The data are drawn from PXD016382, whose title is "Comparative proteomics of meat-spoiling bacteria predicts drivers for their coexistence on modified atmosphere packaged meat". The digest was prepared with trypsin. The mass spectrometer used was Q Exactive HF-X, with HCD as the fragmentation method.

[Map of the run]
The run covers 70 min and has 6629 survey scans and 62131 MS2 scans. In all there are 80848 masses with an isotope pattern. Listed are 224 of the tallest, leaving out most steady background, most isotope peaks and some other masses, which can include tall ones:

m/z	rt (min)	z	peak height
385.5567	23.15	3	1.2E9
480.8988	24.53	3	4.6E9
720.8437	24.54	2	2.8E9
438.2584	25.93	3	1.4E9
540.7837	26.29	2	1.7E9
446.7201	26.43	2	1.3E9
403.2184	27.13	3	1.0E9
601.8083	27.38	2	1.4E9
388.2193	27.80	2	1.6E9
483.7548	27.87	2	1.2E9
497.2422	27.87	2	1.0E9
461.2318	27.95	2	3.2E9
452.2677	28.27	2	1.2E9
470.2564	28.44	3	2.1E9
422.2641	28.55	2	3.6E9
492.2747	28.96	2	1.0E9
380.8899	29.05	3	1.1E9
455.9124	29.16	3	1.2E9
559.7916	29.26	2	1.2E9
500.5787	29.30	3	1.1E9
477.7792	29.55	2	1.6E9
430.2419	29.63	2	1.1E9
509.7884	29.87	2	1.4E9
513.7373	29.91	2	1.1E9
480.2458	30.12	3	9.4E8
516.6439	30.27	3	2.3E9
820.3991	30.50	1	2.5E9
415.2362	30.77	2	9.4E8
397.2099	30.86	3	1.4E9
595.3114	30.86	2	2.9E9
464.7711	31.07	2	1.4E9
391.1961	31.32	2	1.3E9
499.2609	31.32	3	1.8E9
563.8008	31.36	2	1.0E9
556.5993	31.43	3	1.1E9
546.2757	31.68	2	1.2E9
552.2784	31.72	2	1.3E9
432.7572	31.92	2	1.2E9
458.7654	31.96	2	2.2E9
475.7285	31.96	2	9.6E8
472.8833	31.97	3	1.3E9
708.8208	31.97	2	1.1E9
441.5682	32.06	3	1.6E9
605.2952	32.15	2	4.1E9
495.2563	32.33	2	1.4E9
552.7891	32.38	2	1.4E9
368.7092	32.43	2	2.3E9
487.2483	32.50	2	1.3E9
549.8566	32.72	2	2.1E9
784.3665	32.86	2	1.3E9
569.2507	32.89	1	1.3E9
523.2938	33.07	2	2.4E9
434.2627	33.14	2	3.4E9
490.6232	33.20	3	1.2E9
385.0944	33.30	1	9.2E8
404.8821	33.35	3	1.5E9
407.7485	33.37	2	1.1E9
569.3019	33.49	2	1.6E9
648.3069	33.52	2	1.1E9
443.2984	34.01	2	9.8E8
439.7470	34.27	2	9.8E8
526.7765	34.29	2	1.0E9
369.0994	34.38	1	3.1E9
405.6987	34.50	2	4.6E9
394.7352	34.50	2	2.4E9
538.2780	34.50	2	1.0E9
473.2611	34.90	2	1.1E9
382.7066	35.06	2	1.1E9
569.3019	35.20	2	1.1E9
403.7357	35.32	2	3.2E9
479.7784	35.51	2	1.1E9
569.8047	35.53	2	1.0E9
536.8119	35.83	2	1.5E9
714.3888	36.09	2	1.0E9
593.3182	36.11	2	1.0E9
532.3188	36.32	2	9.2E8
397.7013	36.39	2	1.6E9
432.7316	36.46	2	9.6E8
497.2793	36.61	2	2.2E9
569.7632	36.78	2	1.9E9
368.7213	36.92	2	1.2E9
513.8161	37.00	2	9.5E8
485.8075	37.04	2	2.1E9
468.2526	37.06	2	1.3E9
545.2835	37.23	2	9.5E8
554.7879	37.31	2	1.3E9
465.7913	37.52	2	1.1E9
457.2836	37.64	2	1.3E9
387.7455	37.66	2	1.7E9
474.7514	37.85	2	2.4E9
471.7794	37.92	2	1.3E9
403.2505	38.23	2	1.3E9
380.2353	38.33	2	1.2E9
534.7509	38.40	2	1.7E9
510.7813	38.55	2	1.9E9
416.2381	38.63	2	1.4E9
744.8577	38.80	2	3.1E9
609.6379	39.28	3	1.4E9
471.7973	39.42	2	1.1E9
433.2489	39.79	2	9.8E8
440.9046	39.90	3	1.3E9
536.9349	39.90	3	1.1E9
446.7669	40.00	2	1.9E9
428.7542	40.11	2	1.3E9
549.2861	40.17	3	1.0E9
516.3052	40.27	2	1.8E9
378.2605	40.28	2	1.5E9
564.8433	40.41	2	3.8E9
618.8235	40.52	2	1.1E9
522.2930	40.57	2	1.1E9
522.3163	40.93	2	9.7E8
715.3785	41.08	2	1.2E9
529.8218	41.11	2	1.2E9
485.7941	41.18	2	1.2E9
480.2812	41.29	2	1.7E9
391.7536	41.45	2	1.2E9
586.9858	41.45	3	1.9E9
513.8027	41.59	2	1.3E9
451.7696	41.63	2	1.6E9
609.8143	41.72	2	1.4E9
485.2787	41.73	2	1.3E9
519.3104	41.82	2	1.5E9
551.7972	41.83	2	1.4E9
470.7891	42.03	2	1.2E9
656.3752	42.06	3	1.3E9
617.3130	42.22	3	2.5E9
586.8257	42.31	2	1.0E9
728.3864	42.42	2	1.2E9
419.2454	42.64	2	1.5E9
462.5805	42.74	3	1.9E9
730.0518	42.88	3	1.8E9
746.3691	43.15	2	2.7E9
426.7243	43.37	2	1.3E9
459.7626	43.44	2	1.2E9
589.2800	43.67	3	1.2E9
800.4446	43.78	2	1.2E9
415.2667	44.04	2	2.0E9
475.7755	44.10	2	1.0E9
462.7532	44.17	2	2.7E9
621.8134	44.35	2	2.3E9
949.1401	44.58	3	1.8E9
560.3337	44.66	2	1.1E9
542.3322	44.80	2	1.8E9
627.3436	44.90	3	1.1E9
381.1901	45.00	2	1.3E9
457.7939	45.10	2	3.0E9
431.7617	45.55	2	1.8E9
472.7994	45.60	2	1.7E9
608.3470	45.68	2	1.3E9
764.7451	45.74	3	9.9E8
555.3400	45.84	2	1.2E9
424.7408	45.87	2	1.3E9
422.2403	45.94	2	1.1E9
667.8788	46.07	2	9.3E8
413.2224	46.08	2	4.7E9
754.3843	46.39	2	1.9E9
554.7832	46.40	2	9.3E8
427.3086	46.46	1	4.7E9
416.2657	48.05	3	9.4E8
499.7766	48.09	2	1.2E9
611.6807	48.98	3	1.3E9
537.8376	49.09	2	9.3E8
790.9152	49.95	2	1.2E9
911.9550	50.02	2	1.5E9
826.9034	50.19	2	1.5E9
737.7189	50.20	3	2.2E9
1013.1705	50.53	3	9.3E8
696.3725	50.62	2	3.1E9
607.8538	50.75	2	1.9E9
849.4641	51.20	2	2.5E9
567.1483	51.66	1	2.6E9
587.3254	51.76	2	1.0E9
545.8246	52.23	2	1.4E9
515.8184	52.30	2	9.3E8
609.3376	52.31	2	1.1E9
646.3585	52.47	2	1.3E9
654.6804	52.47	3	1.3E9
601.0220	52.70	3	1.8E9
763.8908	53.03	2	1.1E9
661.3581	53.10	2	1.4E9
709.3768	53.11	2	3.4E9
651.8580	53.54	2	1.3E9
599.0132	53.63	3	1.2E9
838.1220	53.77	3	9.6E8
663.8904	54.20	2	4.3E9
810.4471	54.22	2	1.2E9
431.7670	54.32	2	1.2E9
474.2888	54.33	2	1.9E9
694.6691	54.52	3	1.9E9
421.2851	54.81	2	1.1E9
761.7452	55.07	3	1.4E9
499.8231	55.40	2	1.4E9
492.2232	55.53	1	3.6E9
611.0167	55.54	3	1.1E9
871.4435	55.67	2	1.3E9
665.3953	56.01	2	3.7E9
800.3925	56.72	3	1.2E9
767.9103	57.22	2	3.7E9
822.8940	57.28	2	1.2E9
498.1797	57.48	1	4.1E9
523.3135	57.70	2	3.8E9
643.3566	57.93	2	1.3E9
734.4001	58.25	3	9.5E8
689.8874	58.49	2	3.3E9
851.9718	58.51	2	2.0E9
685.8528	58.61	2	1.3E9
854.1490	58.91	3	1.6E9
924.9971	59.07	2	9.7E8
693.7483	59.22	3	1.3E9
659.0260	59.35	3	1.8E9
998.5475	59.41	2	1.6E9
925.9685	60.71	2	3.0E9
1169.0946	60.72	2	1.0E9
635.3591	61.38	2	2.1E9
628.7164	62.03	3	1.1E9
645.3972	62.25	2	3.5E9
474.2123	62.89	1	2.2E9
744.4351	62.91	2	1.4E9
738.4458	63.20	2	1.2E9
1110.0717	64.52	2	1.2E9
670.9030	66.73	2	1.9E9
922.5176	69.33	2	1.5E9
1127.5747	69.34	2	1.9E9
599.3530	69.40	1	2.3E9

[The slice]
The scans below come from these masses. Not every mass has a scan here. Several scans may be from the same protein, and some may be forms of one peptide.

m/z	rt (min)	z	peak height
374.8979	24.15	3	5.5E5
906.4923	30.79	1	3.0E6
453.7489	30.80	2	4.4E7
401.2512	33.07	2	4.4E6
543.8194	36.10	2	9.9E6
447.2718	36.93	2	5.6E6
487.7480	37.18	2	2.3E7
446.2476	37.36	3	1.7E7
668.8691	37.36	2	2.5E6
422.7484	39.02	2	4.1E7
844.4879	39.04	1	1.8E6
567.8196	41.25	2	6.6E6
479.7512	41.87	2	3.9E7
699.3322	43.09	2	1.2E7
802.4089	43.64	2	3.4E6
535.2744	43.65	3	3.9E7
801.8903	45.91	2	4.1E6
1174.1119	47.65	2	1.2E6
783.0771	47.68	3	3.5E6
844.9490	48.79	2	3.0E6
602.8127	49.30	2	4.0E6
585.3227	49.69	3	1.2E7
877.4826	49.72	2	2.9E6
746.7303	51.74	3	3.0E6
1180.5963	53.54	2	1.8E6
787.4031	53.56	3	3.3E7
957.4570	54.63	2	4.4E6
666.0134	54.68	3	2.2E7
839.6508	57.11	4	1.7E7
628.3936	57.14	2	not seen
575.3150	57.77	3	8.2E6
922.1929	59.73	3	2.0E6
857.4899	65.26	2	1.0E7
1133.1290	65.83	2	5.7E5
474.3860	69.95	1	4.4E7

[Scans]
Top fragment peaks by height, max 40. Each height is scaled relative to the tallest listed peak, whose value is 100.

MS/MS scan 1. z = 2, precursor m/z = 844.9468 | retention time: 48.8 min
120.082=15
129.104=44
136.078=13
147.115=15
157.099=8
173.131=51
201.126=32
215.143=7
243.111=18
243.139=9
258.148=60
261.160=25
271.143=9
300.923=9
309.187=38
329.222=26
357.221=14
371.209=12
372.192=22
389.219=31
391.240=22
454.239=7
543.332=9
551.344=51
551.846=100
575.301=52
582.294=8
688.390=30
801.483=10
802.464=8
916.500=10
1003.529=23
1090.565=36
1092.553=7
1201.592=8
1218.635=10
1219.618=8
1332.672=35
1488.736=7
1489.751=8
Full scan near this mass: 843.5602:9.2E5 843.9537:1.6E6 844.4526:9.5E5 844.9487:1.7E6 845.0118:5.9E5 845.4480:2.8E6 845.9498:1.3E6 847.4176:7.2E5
Putative peptide: SIGVNQSSDILWQNK
Probability correct: 99%
Close rivals: none found
Protein: GNAT family N-acetyltransferase (RAK27_01105, A0AAW9JL34)
Ion assignments: 258.148: b(3), 575.301: y(4), 173.131: a(2), 129.104: y(1)-H2O, 1090.565: y(9), 1332.672: y(11), 201.126: b(2), 389.219: y(3), 688.390: y(5), 329.222: a(4), 261.160: y(2), 1003.529: y(8), 372.192: y(3)-NH3, 243.111: internal-NQ, 147.115: y(1), 357.221: b(4), 371.209: y(3)-H2O, 916.500: y(7), 1218.635: y(10), 271.143: internal-GVN, 582.294: b(6)-NH3, 1201.592: y(10)-NH3, 157.099: internal-GV, 454.239: b(5)-NH3

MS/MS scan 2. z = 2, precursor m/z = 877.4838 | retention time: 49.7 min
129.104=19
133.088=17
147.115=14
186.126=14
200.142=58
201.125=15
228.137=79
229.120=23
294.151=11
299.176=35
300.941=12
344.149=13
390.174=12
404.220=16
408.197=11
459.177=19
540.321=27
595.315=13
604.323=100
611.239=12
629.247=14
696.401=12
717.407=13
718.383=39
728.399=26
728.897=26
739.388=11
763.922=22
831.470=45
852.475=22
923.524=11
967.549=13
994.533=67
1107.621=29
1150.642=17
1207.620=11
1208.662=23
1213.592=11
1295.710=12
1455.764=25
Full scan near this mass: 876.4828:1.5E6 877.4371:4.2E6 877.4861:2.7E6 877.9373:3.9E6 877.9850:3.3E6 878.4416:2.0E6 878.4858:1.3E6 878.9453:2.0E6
Putative peptide: NIAPYEVHLIPVNM[+15.9949]K
Probability correct: 99%
Close rivals: none found
Protein: Proline--tRNA ligase (proS, A0AAW9JR97)
Ion assignments: 604.323: y(5), 228.137: b(2), 200.142: a(2), 299.176: b(3), 540.321: y(5)-CH4SO, 728.897: y(12)++ isotope, 728.399: y(12)++, 763.922: y(13)++, 129.104: y(1)-H2O, 1150.642: b(10), 147.115: y(1), 967.549: y(8), 717.407: y(6), 696.401: y(12)-CH4SO++, 390.174: internal-PYE, 294.151: y(2), 408.197: y(3), 739.388: internal-PYEVHL
Likely also present: LDDDSTLYLNSLQEK [z=2] - 229.120: b(2), 344.149: b(3), 404.220: y(3), 459.177: b(4), 718.383: y(6), 831.470: y(7), 994.533: y(8), 1107.621: y(9), 1208.662: y(10), 1295.710: y(11)

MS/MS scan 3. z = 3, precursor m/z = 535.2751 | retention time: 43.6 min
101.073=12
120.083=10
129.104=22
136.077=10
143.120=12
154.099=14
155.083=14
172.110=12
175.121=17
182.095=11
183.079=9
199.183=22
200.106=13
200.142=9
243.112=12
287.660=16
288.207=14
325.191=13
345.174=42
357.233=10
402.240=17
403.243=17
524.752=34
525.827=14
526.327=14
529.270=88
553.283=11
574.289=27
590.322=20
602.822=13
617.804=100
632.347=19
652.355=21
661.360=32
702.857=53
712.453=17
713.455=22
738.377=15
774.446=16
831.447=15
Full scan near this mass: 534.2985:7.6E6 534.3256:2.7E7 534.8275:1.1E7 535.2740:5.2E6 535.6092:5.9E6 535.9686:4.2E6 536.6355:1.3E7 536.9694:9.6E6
Putative peptide: QAGLSVLMDDRNER
Probability correct: 99%
Close rivals: none found
Protein: Proline--tRNA ligase (proS, A0AAW9JR97)
Ion assignments: 617.804: y(10)++, 529.270: parent-H2O+++, 702.857: y(12)++, 345.174: y(5)++, 524.752: y(8)++, 574.289: y(9)++, 175.121: y(1), 287.660: y(4)++, 738.377: y(13)++, 200.106: b(2), 172.110: a(2), 101.073: a(1), 182.095: b(2)-H2O, 183.079: b(2)-NH3
Likely also present: KSTPFAAQLAAETAAK [z=3] - 590.322: y(6), 632.347: b(6), 661.360: y(7), 774.446: y(8), 831.447: b(8)

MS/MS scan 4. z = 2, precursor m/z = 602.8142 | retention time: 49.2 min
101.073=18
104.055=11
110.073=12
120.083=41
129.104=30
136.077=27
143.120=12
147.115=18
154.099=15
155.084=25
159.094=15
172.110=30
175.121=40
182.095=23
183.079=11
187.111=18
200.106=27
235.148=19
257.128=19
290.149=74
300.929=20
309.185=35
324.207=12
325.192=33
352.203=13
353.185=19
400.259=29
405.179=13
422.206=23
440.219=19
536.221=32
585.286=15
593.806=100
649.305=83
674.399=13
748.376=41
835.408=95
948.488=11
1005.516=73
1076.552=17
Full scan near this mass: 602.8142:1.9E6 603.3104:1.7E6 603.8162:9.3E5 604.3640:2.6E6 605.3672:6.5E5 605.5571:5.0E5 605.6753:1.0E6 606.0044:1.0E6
Putative peptide: QAGLSVLMDDR
Probability correct: 99%
Close rivals: none found
Protein: Proline--tRNA ligase (proS, A0AAW9JR97)
Ion assignments: 593.806: parent-H2O++, 835.408: y(7), 649.305: y(5), 290.149: y(2), 1005.516: y(9), 748.376: y(6), 175.121: y(1), 536.221: y(4), 172.110: a(2), 200.106: b(2), 182.095: b(2)-H2O, 353.185: b(4)-NH3, 440.219: b(5)-NH3, 257.128: b(3), 187.111: internal-SV, 101.073: a(1), 1076.552: y(10), 405.179: y(3), 352.203: b(4)-H2O, 183.079: b(2)-NH3, 948.488: y(8), 104.055: Imm-M

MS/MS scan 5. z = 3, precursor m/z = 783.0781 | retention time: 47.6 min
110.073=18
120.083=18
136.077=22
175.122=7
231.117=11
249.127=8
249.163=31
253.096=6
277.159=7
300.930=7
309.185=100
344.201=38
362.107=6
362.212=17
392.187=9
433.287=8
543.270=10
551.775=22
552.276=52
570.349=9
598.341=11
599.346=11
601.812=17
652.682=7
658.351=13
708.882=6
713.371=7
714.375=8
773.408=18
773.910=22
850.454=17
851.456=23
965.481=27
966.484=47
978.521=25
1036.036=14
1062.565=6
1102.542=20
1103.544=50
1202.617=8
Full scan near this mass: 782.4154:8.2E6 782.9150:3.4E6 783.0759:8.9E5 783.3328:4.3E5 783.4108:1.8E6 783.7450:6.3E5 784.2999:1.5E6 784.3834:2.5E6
Putative peptide: LYDPTSGEIIFQDKEVHDIK
Probability correct: 60%
Close rivals: something unlisted (prob. 40%)
Protein: ATP-binding cassette domain-containing protein (RAK27_07300, A0AAW9JS76), if the peptide is right
Ion assignments: 966.484: y(8)-NH3, 249.163: a(2), 978.521: y(17)++, 851.456: y(7)-NH3, 136.077: Imm-Y, 110.073: Imm-H, 120.083: Imm-F, 1036.036: y(18)++, 392.187: b(3), 277.159: b(2)

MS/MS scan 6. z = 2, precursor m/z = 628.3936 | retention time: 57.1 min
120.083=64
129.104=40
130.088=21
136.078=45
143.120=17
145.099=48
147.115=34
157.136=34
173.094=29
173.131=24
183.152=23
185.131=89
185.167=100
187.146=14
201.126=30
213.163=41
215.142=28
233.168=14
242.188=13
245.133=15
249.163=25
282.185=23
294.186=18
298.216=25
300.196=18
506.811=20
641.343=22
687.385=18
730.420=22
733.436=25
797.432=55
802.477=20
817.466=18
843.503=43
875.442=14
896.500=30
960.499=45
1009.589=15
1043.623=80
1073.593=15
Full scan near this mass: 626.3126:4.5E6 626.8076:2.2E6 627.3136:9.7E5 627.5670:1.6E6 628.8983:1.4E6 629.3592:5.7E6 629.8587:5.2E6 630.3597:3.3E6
Putative peptide: VISILQDAGLVK
Probability correct: 90%
Close rivals: none found
Protein: Lipoprotein (RAK27_00445, A0AAW9JXN9)
Ion assignments: 185.167: a(2), 1043.623: y(10), 843.503: y(8), 213.163: b(2), 129.104: y(1)-H2O, 147.115: y(1), 282.185: b(3)-H2O, 730.420: y(7), 130.088: y(1)-NH3, 300.196: b(3)

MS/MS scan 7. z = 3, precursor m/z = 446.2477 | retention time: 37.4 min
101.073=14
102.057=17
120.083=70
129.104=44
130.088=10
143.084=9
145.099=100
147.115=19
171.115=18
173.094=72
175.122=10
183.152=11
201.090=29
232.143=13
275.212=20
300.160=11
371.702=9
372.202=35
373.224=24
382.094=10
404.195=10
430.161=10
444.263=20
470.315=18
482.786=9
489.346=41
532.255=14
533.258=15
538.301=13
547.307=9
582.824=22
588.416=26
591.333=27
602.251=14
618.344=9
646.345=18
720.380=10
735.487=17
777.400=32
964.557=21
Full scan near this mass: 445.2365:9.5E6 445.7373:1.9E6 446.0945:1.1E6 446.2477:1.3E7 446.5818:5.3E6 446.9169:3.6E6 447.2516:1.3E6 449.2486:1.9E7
Putative peptide: TAAENDFVTLKK
Probability correct: 99%
Close rivals: none found
Protein: Keratin, type II cytoskeletal 2 epidermal (KRT2, P35908, Homo sapiens) (or a close relative), a common contaminant
Ion assignments: 145.099: a(2), 173.094: b(2), 120.083: Imm-F, 129.104: y(1)-H2O, 489.346: y(4), 201.090: internal-AE, 588.416: y(5), 582.824: y(10)++, 964.557: y(8), 275.212: y(2), 147.115: y(1), 735.487: y(6), 102.057: Imm-E, 602.251: b(6), 538.301: y(9)-H2O++, 430.161: internal-AEND, 130.088: y(1)-NH3, 482.786: y(8)++, 547.307: y(9)++, 143.084: internal-AA, 618.344: y(11)++

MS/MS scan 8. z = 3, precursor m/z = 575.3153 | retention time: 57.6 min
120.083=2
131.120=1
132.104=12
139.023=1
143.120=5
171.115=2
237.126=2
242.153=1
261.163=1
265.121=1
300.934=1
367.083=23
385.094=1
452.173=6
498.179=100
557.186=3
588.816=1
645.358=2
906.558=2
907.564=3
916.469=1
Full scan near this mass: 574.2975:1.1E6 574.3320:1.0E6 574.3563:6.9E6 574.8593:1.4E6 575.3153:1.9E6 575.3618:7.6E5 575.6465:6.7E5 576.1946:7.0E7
Putative peptide: GLTYLFIAHDLSM[+15.9949]VK
Probability correct: 90%
Close rivals: none found
Protein: ATP-binding cassette domain-containing protein (RAK27_07300, A0AAW9JS76)
Ion assignments: 143.120: a(2), 645.358: y(11)++, 171.115: b(2), 120.083: Imm-F, 588.816: y(10)++, 916.469: y(8)

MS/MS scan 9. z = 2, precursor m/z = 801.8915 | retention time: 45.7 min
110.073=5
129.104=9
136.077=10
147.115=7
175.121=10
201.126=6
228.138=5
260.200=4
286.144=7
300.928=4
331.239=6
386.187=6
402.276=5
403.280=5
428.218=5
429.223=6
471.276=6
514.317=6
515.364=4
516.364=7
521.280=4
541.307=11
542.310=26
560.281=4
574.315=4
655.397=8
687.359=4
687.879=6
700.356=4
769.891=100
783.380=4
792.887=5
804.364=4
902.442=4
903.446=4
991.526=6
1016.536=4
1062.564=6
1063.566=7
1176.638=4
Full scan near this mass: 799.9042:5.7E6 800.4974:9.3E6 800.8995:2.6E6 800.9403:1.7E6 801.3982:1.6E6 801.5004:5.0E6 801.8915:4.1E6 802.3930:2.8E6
Putative peptide: [-17.0265]-QAGLSVLM[+15.9949]DDRNER
Probability correct: 60%
Close rivals: something unlisted (prob. 40%)
Protein: Proline--tRNA ligase (proS, A0AAW9JR97), if the peptide is right
Ion assignments: 175.121: y(1), 792.887: parent-H2O++, 521.280: b(6)-H2O, 804.364: y(6), 574.315: y(4)

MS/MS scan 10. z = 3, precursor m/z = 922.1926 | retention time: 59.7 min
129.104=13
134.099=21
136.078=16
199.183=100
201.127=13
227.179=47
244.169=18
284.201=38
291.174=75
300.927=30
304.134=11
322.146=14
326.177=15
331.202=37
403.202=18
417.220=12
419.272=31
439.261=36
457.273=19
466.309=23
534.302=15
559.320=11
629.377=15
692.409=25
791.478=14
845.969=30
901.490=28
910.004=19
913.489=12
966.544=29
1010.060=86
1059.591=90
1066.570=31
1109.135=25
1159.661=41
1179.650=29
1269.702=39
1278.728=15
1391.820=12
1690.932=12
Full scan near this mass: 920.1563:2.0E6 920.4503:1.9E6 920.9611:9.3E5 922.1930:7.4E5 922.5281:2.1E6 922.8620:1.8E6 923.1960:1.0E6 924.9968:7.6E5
Putative peptide: LIGYTVVSLQGNQLVIHQLELDSPK
Probability correct: 99%
Close rivals: none found
Protein: GNAT family N-acetyltransferase (RAK27_01105, A0AAW9JL34)
Ion assignments: 199.183: a(2), 1059.591: y(19)++, 1010.060: y(18)++, 227.179: b(2), 1159.661: y(21)++, 1269.702: y(23)++, 284.201: b(3), 331.202: y(3), 1066.570: y(9), 845.969: y(15)++, 966.544: y(17)++, 1179.650: y(10), 901.490: y(16)-NH3++, 1109.135: y(20)++, 910.004: y(16)++, 244.169: y(2), 136.078: Imm-Y, 629.377: b(6)-H2O, 1278.728: y(11), 322.146: internal-GYT, 129.104: y(1)-H2O, 201.127: internal-TV, 1391.820: y(12), 1690.932: y(15), 559.320: y(5), 304.134: internal-GYT-H2O

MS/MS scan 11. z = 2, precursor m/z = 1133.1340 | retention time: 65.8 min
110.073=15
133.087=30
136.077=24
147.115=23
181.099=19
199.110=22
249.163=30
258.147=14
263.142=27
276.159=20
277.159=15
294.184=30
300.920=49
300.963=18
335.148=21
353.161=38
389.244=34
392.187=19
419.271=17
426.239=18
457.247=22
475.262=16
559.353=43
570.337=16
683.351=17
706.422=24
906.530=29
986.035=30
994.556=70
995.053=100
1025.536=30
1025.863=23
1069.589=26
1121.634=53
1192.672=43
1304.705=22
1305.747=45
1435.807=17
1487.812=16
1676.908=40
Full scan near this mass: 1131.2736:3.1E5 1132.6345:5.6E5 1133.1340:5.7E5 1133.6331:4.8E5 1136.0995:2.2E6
Putative peptide: YLPTINQELASQSLFGLIEK as its M+1 isotope
Probability correct: 99%
Close rivals: none found
Protein: GntR family transcriptional regulator, LSA1692 subfamily (RAK27_09580, A0AAW9JUG8)
Ion assignments: 995.053: y(18)++ isotope, 994.556: y(18)++, 1121.634: y(10), 1305.747: y(12), 559.353: y(5), 1192.672: y(11), 1676.908: y(15), 389.244: y(3), 986.035: y(18)-NH3++, 249.163: a(2), 706.422: y(6), 136.077: Imm-Y, 147.115: y(1), 457.247: b(4)-H2O, 199.110: internal-PT, 276.159: y(2), 181.099: internal-PT-H2O, 426.239: internal-PTIN, 475.262: b(4), 570.337: b(5)-H2O, 277.159: b(2), 258.147: y(2)-H2O

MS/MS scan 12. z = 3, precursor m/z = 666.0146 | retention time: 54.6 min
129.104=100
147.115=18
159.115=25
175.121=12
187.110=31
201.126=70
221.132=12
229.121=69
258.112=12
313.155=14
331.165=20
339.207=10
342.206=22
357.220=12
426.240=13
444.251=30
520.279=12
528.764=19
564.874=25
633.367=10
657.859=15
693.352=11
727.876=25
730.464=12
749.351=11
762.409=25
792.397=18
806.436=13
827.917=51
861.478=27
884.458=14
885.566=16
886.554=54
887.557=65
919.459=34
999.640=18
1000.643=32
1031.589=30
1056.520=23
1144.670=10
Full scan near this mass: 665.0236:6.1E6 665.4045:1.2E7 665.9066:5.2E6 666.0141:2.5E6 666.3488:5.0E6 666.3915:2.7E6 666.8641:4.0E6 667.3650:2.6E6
Putative peptide: DLIAEGIDIHGLAESTADR
Probability correct: 90%
Close rivals: none found
Protein: ATP-binding cassette domain-containing protein (RAK27_07300, A0AAW9JS76)
Ion assignments: 201.126: a(2), 229.121: b(2), 827.917: y(16)++, 919.459: y(9), 727.876: y(14)++, 1056.520: y(10), 342.206: b(3), 528.764: y(10)++, 792.397: y(15)++, 884.458: y(17)++, 258.112: internal-AEG, 175.121: y(1), 749.351: y(7)

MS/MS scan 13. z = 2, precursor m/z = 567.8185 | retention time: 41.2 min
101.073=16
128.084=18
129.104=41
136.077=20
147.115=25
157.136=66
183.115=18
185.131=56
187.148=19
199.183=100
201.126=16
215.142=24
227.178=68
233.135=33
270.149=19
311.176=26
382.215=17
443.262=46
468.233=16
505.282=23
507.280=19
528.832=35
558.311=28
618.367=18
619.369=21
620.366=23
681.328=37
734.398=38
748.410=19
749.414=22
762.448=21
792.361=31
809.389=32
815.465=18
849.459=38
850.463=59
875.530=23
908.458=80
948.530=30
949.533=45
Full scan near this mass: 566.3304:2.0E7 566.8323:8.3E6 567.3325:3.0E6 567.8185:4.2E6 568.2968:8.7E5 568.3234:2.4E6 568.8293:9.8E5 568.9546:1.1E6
Putative peptide: LLVQNGFSEK
Probability correct: 90%
Close rivals: none found
Protein: GNAT family N-acetyltransferase (RAK27_01105, A0AAW9JL34)
Ion assignments: 199.183: a(2), 908.458: y(8), 227.178: b(2), 129.104: y(1)-H2O, 681.328: y(6), 809.389: y(7), 792.361: y(7)-NH3, 147.115: y(1), 101.073: Imm-Q

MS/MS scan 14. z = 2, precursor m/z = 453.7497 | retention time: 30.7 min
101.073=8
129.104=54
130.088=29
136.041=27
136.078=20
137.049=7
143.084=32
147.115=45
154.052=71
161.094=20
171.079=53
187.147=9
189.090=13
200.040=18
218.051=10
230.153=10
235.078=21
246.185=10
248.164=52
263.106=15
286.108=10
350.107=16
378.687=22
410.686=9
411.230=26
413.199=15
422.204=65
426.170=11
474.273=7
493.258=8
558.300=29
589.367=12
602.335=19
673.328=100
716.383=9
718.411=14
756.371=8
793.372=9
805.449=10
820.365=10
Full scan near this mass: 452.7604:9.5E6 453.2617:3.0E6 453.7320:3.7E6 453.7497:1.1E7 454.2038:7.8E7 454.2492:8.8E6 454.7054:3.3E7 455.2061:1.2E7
Putative peptide: TSETIEVK
Probability correct: 98%
Close rivals: none found
Protein: Proline--tRNA ligase (proS, A0AAW9JR97)
Ion assignments: 129.104: y(1)-H2O, 171.079: b(2)-H2O, 147.115: y(1), 130.088: y(1)-NH3, 161.094: a(2), 718.411: y(6), 189.090: b(2), 589.367: y(5), 246.185: y(2), 805.449: y(7)

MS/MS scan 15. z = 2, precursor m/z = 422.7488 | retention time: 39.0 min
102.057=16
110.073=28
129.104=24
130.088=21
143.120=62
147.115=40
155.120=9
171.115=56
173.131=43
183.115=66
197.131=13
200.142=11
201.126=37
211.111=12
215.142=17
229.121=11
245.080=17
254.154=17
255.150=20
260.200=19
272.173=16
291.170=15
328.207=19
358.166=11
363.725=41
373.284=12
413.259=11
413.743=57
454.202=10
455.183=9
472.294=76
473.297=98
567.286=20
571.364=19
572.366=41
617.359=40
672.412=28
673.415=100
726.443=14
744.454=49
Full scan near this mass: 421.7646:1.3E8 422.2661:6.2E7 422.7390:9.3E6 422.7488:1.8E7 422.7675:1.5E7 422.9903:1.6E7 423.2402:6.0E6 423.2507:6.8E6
Putative peptide: QVDELLK
Probability correct: 95%
Close rivals: none found
Protein: ATP-binding cassette domain-containing protein (RAK27_07300, A0AAW9JS76)
Ion assignments: 413.743: parent-H2O++, 617.359: y(5), 147.115: y(1), 130.088: y(1)-NH3, 567.286: b(5)-H2O, 260.200: y(2), 211.111: b(2)-NH3, 373.284: y(3), 200.142: a(2), 454.202: b(4)-H2O, 455.183: b(4)-NH3

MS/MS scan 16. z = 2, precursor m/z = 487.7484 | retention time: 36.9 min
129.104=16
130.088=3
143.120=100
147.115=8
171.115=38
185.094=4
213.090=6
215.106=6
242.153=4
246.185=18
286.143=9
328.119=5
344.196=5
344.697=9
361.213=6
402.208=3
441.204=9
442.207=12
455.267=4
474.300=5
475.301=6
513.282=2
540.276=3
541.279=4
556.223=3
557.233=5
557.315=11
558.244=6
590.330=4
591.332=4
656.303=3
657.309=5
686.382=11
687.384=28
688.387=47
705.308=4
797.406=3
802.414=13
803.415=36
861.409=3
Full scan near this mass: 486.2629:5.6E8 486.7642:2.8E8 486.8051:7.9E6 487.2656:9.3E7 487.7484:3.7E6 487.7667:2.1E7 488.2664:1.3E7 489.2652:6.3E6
Putative peptide: IGVM[+15.9949]YYGR
Probability correct: 90%
Close rivals: none found
Protein: ATP-binding cassette domain-containing protein (RAK27_07300, A0AAW9JS76)
Ion assignments: 143.120: a(2), 171.115: b(2), 705.308: y(5), 861.409: y(7)

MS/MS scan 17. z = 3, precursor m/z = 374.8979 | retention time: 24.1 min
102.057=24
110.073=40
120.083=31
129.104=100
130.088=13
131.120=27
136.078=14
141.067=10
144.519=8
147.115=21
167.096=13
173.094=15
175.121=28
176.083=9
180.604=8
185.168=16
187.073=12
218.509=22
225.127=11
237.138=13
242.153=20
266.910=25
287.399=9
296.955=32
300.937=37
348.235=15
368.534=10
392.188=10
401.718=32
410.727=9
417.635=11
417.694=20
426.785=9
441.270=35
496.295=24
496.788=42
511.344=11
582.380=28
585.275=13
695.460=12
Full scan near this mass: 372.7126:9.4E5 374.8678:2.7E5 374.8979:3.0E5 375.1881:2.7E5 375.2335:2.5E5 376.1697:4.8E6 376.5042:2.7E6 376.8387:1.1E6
Putative peptide: LQGEIAHVKK
Probability correct: 95%
Close rivals: none found
Protein: Keratin, type II cytoskeletal 2 epidermal (KRT2, P35908, Homo sapiens) (or a close relative), a common contaminant
Ion assignments: 129.104: y(1)-H2O, 496.788: y(9)-NH3++, 110.073: Imm-H, 441.270: y(8)++, 582.380: y(5), 496.295: y(9)-H2O++, 102.057: Imm-E, 147.115: y(1), 242.153: b(2), 348.235: y(6)++, 130.088: y(1)-NH3, 695.460: y(6), 511.344: y(4), 225.127: b(2)-NH3

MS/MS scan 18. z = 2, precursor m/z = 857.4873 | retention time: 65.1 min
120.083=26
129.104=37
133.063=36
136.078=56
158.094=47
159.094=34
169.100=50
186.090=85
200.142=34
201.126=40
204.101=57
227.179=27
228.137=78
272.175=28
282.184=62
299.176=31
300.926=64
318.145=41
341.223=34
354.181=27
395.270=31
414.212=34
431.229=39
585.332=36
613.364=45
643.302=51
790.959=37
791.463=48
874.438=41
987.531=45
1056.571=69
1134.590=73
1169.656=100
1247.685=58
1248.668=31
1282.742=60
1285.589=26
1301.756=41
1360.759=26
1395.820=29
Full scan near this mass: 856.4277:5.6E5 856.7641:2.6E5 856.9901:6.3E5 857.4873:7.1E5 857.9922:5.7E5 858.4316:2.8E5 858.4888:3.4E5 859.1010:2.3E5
Putative peptide: KEELIDTLNILLNAN as its M+1 isotope
Probability correct: 99%
Close rivals: none found
Protein: Proline--tRNA ligase (proS, A0AAW9JR97)
Ion assignments: 1169.656: b(10), 186.090: y(2)-H2O, 1056.571: b(9), 1282.742: b(11), 204.101: y(2), 791.463: b(14)++ isotope, 613.364: b(5), 318.145: y(3), 431.229: y(4), 790.959: b(14)++, 133.063: y(1), 585.332: b(10)++, 341.223: internal-LNI, 299.176: internal-LNA, 1395.820: b(12)

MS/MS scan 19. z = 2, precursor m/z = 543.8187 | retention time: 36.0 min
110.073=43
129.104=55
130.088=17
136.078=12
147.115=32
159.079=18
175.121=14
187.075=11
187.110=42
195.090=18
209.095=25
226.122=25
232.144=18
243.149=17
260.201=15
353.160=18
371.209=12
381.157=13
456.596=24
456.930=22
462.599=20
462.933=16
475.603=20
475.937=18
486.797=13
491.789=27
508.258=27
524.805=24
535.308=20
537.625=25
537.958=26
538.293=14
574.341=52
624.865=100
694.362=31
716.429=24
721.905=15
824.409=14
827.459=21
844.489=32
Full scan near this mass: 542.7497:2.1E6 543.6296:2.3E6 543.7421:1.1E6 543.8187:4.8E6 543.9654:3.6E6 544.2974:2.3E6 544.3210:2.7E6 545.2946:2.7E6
Putative peptide: NKQVDELLK
Probability correct: 99%
Close rivals: none found
Protein: ATP-binding cassette domain-containing protein (RAK27_07300, A0AAW9JS76)
Ion assignments: 129.104: y(1)-H2O, 844.489: y(7), 147.115: y(1), 226.122: b(2)-NH3, 716.429: y(6), 827.459: y(7)-NH3, 535.308: parent-NH3++, 243.149: b(2), 130.088: y(1)-NH3, 260.201: y(2), 486.797: y(8)++, 371.209: b(3)

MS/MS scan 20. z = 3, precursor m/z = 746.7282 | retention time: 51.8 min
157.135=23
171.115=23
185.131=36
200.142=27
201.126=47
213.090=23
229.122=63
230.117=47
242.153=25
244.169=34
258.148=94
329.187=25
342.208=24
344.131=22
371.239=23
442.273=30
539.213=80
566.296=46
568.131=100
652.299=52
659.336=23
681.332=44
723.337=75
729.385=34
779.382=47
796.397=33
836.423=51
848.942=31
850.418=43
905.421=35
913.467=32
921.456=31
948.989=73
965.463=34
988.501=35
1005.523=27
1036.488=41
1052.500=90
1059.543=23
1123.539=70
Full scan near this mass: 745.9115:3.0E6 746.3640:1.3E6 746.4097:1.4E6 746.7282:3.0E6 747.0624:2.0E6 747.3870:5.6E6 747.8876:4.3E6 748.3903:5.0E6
Relative to scan 12, the neutral mass is about 242.14 Da heavier. Shared peaks include scan 12's b(2) and b(3). Moved by the same mass, divided by the ion's charge: that scan's y(14)++ to 848.942 (y(16)++ here), y(15)++ to 913.467 (y(17)++ here), y(16)++ to 948.989 (y(18)++ here), y(17)++ to 1005.523 (y(19)++ here).
Putative peptide: DLIAEGIDIHGLAESTADRNK
Probability correct: 60%
Close rivals: something unlisted (prob. 40%)
Protein: ATP-binding cassette domain-containing protein (RAK27_07300, A0AAW9JS76), if the peptide is right
Ion assignments: 948.989: y(18)++, 229.122: b(2), 201.126: a(2), 913.467: y(17)++, 848.942: y(16)++, 1005.523: y(19)++, 342.208: b(3)
Likely also present: SGLLASEIALGC[+57.0215]M[+15.9949]R [z=2] - 258.148: b(3), 442.273: b(5), 539.213: y(4), 652.299: y(5), 723.337: y(6), 836.423: y(7), 965.463: y(8), 1052.500: y(9), 1123.539: y(10)

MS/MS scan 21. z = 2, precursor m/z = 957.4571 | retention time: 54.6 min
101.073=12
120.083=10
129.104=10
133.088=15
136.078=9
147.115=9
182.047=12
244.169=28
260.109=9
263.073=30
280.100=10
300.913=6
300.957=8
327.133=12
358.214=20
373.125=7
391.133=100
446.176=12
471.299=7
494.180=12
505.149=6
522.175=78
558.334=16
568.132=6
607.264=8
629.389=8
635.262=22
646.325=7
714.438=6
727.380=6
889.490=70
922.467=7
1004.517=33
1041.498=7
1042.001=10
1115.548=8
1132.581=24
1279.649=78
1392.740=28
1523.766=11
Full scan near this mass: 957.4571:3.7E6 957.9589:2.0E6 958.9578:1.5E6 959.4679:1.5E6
Putative peptide: DM[+15.9949]QMIFQDPYASLNPK
Probability correct: 99%
Close rivals: none found
Protein: ATP-binding cassette domain-containing protein (RAK27_07300, A0AAW9JS76)
Ion assignments: 391.133: b(3), 522.175: b(4), 1279.649: y(11), 889.490: y(8), 1004.517: y(9), 263.073: b(2), 1392.740: y(12), 244.169: y(2), 1132.581: y(10), 635.262: b(5), 358.214: y(3), 558.334: y(5), 327.133: b(3)-CH4SO, 101.073: Imm-Q, 494.180: a(4), 1523.766: y(13), 120.083: Imm-F, 129.104: y(1)-H2O, 260.109: internal-QM, 136.078: Imm-Y, 147.115: y(1), 1115.548: y(10)-NH3, 607.264: a(5), 646.325: internal-PYASLN, 373.125: b(3)-H2O, 471.299: y(4), 505.149: b(4)-NH3

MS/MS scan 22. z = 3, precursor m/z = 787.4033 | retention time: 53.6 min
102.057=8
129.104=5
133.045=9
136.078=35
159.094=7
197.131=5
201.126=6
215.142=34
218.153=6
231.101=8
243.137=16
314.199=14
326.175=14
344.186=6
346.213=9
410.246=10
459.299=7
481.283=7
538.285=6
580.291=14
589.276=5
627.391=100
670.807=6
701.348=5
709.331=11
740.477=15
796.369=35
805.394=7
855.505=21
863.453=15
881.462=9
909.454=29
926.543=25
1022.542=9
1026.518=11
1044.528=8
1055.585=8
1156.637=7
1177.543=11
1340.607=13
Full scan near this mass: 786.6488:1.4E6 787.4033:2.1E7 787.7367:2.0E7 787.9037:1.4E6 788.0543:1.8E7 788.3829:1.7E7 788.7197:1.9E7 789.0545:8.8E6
Putative peptide: EITPGHFVYC[+57.0215]TEADIPALQAK
Probability correct: 98%
Close rivals: none found
Protein: ATP-binding cassette domain-containing protein (RAK27_07300, A0AAW9JS76)
Ion assignments: 627.391: y(6), 136.078: Imm-Y, 215.142: a(2), 926.543: y(9), 855.505: y(8), 243.137: b(2), 740.477: y(7), 863.453: b(8)-H2O, 314.199: y(6)++, 326.175: b(3)-H2O, 1026.518: b(9)-H2O, 410.246: internal-PALQ, 346.213: y(3), 881.462: b(8), 133.045: Imm-C(cam), 1055.585: y(10), 102.057: a(1), 1044.528: b(9), 231.101: internal-TE, 459.299: y(4), 481.283: internal-PALQA, 1156.637: y(11), 538.285: internal-PGHFV, 344.186: b(3), 201.126: y(2)-NH3, 218.153: y(2), 701.348: internal-PGHFVY, 129.104: y(1)-H2O

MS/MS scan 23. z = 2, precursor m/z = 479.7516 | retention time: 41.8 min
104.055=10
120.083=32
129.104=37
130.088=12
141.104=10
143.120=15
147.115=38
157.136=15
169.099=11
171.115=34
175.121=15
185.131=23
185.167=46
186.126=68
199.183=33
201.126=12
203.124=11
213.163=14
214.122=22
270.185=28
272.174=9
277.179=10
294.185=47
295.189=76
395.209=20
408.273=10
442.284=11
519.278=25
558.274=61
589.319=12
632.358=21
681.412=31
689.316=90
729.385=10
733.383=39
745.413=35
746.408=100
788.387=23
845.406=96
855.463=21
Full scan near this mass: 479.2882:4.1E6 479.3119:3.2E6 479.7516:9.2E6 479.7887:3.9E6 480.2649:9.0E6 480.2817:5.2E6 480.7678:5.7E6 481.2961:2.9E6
Relative to scan 16, the neutral mass is about 15.99 Da lighter. The peaks in common include that scan's b(2). Shifted by that mass: that scan's y(5) to 689.316, y(7) to 845.406.
Putative peptide: IGVMYYGR
Probability correct: 99%
Close rivals: none found
Protein: ATP-binding cassette domain-containing protein (RAK27_07300, A0AAW9JS76)
Ion assignments: 845.406: y(7), 689.316: y(5), 558.274: y(4), 171.115: b(2), 270.185: b(3), 788.387: y(6), 395.209: y(3), 175.121: y(1), 143.120: a(2), 104.055: Imm-M

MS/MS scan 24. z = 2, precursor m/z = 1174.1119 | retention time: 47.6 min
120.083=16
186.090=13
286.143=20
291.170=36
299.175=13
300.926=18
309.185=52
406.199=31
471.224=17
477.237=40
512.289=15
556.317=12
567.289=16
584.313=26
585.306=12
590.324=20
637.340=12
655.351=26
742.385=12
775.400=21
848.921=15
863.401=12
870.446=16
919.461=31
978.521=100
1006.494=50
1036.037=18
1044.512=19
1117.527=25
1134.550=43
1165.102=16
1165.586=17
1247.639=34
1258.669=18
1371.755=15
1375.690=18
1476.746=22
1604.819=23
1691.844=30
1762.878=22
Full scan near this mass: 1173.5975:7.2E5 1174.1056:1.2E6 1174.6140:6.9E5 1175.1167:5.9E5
Putative peptide: LYDPTSGEIIFQDKEVHDIK
Probability correct: 60%
Close rivals: something unlisted (prob. 40%)
Protein: ATP-binding cassette domain-containing protein (RAK27_07300, A0AAW9JS76), if the peptide is right
Ion assignments: 978.521: y(17)++, 1044.512: b(18)++, 1036.037: y(18)++, 1165.586: parent-NH3++, 471.224: b(4)-H2O, 1165.102: parent-H2O++, 870.446: y(15)-H2O++, 120.083: Imm-F, 512.289: y(4)

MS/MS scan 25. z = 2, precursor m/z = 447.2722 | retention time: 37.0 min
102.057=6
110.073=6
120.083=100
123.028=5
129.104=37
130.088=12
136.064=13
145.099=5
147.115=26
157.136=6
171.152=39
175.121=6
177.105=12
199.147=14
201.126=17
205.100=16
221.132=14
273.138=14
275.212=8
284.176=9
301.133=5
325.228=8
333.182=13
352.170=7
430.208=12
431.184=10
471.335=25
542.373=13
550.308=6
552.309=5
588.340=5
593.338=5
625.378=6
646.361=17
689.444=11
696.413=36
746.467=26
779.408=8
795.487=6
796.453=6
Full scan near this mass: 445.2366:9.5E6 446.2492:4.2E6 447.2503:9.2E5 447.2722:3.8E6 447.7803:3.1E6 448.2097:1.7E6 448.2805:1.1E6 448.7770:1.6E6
Putative peptide: FGFAPVKK
Probability correct: 99%
Close rivals: none found
Protein: GNAT family N-acetyltransferase (RAK27_01105, A0AAW9JL34)
Ion assignments: 120.083: Imm-F, 129.104: y(1)-H2O, 147.115: y(1), 746.467: y(7), 471.335: y(4), 205.100: b(2), 542.373: y(5), 130.088: y(1)-NH3, 177.105: a(2), 689.444: y(6), 275.212: y(2), 325.228: internal-PVK, 352.170: b(3)

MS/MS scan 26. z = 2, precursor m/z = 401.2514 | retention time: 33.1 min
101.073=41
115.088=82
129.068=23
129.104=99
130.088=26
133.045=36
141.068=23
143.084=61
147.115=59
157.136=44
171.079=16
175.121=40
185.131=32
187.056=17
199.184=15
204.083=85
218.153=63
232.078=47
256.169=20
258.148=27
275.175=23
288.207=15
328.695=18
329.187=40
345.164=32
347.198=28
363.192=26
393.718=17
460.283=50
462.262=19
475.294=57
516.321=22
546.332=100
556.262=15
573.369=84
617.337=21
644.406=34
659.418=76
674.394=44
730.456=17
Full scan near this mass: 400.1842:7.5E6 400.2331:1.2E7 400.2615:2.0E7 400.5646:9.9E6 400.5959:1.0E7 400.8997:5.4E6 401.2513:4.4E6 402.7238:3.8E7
Putative peptide: AALASLQK
Probability correct: 99%
Close rivals: none found
Protein: GNAT family N-acetyltransferase (RAK27_01105, A0AAW9JL34)
Ion assignments: 546.332: y(5), 129.104: y(1)-H2O, 115.088: a(2), 659.418: y(6), 143.084: b(2), 147.115: y(1), 475.294: y(4), 101.073: Imm-Q, 329.187: internal-SLQ, 258.148: y(2)-NH3, 130.088: y(1)-NH3, 275.175: y(2), 256.169: b(3), 730.456: y(7)

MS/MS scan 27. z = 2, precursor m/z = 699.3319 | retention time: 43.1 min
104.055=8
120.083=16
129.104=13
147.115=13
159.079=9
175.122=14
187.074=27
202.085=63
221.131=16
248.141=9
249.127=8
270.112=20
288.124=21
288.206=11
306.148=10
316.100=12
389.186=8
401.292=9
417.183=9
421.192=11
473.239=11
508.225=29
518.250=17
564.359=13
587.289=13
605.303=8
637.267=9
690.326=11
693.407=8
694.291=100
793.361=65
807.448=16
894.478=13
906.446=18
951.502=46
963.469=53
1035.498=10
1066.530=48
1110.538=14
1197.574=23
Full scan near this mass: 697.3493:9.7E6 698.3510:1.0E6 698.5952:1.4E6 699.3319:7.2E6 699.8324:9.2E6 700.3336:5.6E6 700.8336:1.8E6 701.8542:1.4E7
Putative peptide: GETFGLVGESGC[+57.0215]GK
Probability correct: 99%
Close rivals: none found
Protein: ATP-binding cassette domain-containing protein (RAK27_07300, A0AAW9JS76)
Ion assignments: 694.291: y(7), 793.361: y(8), 963.469: y(10), 508.225: y(5), 187.074: b(2), 288.124: b(3), 270.112: b(3)-H2O, 906.446: y(9), 120.083: Imm-F, 221.131: internal-TF-CO, 1110.538: y(11), 587.289: b(6)-H2O, 129.104: y(1)-H2O, 147.115: y(1), 690.326: parent-H2O++, 421.192: y(4), 306.148: internal-TFG, 637.267: y(6), 159.079: a(2), 417.183: b(4)-H2O, 605.303: b(6), 249.127: internal-TF

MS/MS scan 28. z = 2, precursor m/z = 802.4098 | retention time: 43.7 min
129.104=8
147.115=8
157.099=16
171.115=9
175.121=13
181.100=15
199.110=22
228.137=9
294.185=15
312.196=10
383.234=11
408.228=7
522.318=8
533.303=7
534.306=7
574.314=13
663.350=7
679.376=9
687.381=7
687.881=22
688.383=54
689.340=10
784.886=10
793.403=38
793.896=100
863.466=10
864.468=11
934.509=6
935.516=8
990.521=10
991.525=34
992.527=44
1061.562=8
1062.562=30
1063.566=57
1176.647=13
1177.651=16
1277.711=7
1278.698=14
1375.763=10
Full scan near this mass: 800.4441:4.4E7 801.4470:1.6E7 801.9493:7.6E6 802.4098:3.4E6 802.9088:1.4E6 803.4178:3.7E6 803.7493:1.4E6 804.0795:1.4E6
Putative peptide: QAGLSVLMDDRNER
Probability correct: 60%
Close rivals: something unlisted (prob. 40%)
Protein: Proline--tRNA ligase (proS, A0AAW9JR97), if the peptide is right
Ion assignments: 793.896: parent-NH3++, 793.403: parent-H2O++, 574.314: y(4), 175.121: y(1), 689.340: y(5)

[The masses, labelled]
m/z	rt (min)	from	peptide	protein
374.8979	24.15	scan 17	LQGEIAHVKK	KRT2 of Homo sapiens (or a close relative), a contaminant
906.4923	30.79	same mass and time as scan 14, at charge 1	TSETIEVK	proS
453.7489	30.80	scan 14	TSETIEVK	proS
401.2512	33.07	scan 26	AALASLQK	GNAT family N-acetyltransferase (A0AAW9JL34)
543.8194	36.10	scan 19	NKQVDELLK	ATP-binding cassette domain-containing protein (A0AAW9JS76)
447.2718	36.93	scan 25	FGFAPVKK	GNAT family N-acetyltransferase (A0AAW9JL34)
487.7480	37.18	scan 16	IGVM[+15.9949]YYGR	ATP-binding cassette domain-containing protein (A0AAW9JS76)
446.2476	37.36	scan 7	TAAENDFVTLKK	KRT2 of Homo sapiens (or a close relative), a contaminant
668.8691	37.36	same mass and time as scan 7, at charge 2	TAAENDFVTLKK	KRT2 of Homo sapiens (or a close relative), a contaminant
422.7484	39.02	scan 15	QVDELLK	ATP-binding cassette domain-containing protein (A0AAW9JS76)
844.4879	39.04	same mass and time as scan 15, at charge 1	QVDELLK	ATP-binding cassette domain-containing protein (A0AAW9JS76)
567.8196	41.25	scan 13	LLVQNGFSEK	GNAT family N-acetyltransferase (A0AAW9JL34)
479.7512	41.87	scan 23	IGVMYYGR	ATP-binding cassette domain-containing protein (A0AAW9JS76)
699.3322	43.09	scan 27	GETFGLVGESGC[+57.0215]GK	ATP-binding cassette domain-containing protein (A0AAW9JS76)
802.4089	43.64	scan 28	QAGLSVLMDDRNER (uncertain)	proS, if the peptide is right
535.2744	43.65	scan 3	QAGLSVLMDDRNER	proS
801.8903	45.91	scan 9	[-17.0265]-QAGLSVLM[+15.9949]DDRNER (uncertain)	proS, if the peptide is right
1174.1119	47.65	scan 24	LYDPTSGEIIFQDKEVHDIK (uncertain)	ATP-binding cassette domain-containing protein (A0AAW9JS76), if the peptide is right
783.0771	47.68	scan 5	LYDPTSGEIIFQDKEVHDIK (uncertain)	ATP-binding cassette domain-containing protein (A0AAW9JS76), if the peptide is right
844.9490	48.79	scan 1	SIGVNQSSDILWQNK	GNAT family N-acetyltransferase (A0AAW9JL34)
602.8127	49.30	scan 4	QAGLSVLMDDR	proS
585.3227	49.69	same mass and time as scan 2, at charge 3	NIAPYEVHLIPVNM[+15.9949]K	proS
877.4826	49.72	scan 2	NIAPYEVHLIPVNM[+15.9949]K	proS
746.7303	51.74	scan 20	DLIAEGIDIHGLAESTADRNK (uncertain)	ATP-binding cassette domain-containing protein (A0AAW9JS76), if the peptide is right
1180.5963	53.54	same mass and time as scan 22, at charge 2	EITPGHFVYC[+57.0215]TEADIPALQAK	ATP-binding cassette domain-containing protein (A0AAW9JS76)
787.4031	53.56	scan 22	EITPGHFVYC[+57.0215]TEADIPALQAK	ATP-binding cassette domain-containing protein (A0AAW9JS76)
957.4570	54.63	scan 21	DM[+15.9949]QMIFQDPYASLNPK	ATP-binding cassette domain-containing protein (A0AAW9JS76)
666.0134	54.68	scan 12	DLIAEGIDIHGLAESTADR	ATP-binding cassette domain-containing protein (A0AAW9JS76)
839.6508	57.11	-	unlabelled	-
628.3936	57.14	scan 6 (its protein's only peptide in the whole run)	VISILQDAGLVK	Lipoprotein (A0AAW9JXN9) (rests on one peptide)
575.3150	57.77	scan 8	GLTYLFIAHDLSM[+15.9949]VK	ATP-binding cassette domain-containing protein (A0AAW9JS76)
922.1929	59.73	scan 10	LIGYTVVSLQGNQLVIHQLELDSPK	GNAT family N-acetyltransferase (A0AAW9JL34)
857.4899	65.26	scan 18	KEELIDTLNILLNAN as its M+1 isotope	proS
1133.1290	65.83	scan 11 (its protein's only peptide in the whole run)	YLPTINQELASQSLFGLIEK as its M+1 isotope	GntR family transcriptional regulator, LSA1692 subfamily (A0AAW9JUG8) (rests on one peptide)
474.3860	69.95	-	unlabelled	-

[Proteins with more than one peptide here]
- Scans 1, 10, 13, 25 and 26: 5 peptides of GNAT family N-acetyltransferase (RAK27_01105, A0AAW9JL34). These scans cover residues 130-137, 163-177, 193-217, 222-229 and 250-259 of its 269 residues.
- Scans 2, 3, 4, 14 and 18: 5 peptides of Proline--tRNA ligase (proS, A0AAW9JR97). These scans cover residues 467-481, 498-511 and 546-568 of its 568 residues. Scans 9 and 28 may belong here too.
- Scans 7 and 17: 2 peptides of Keratin, type II cytoskeletal 2 epidermal (KRT2, P35908, Homo sapiens), a common contaminant. These scans cover residues 276-287 and 406-415 of its 639 residues.
- Scans 8, 12, 15, 16, 19, 21, 22, 23 and 27: 8 peptides of ATP-binding cassette domain-containing protein (RAK27_07300, A0AAW9JS76). These scans cover residues 38-51, 91-106, 111-138, 204-218, 224-231 and 287-307 of its 313 residues. Scans 5, 20 and 24 may belong here too.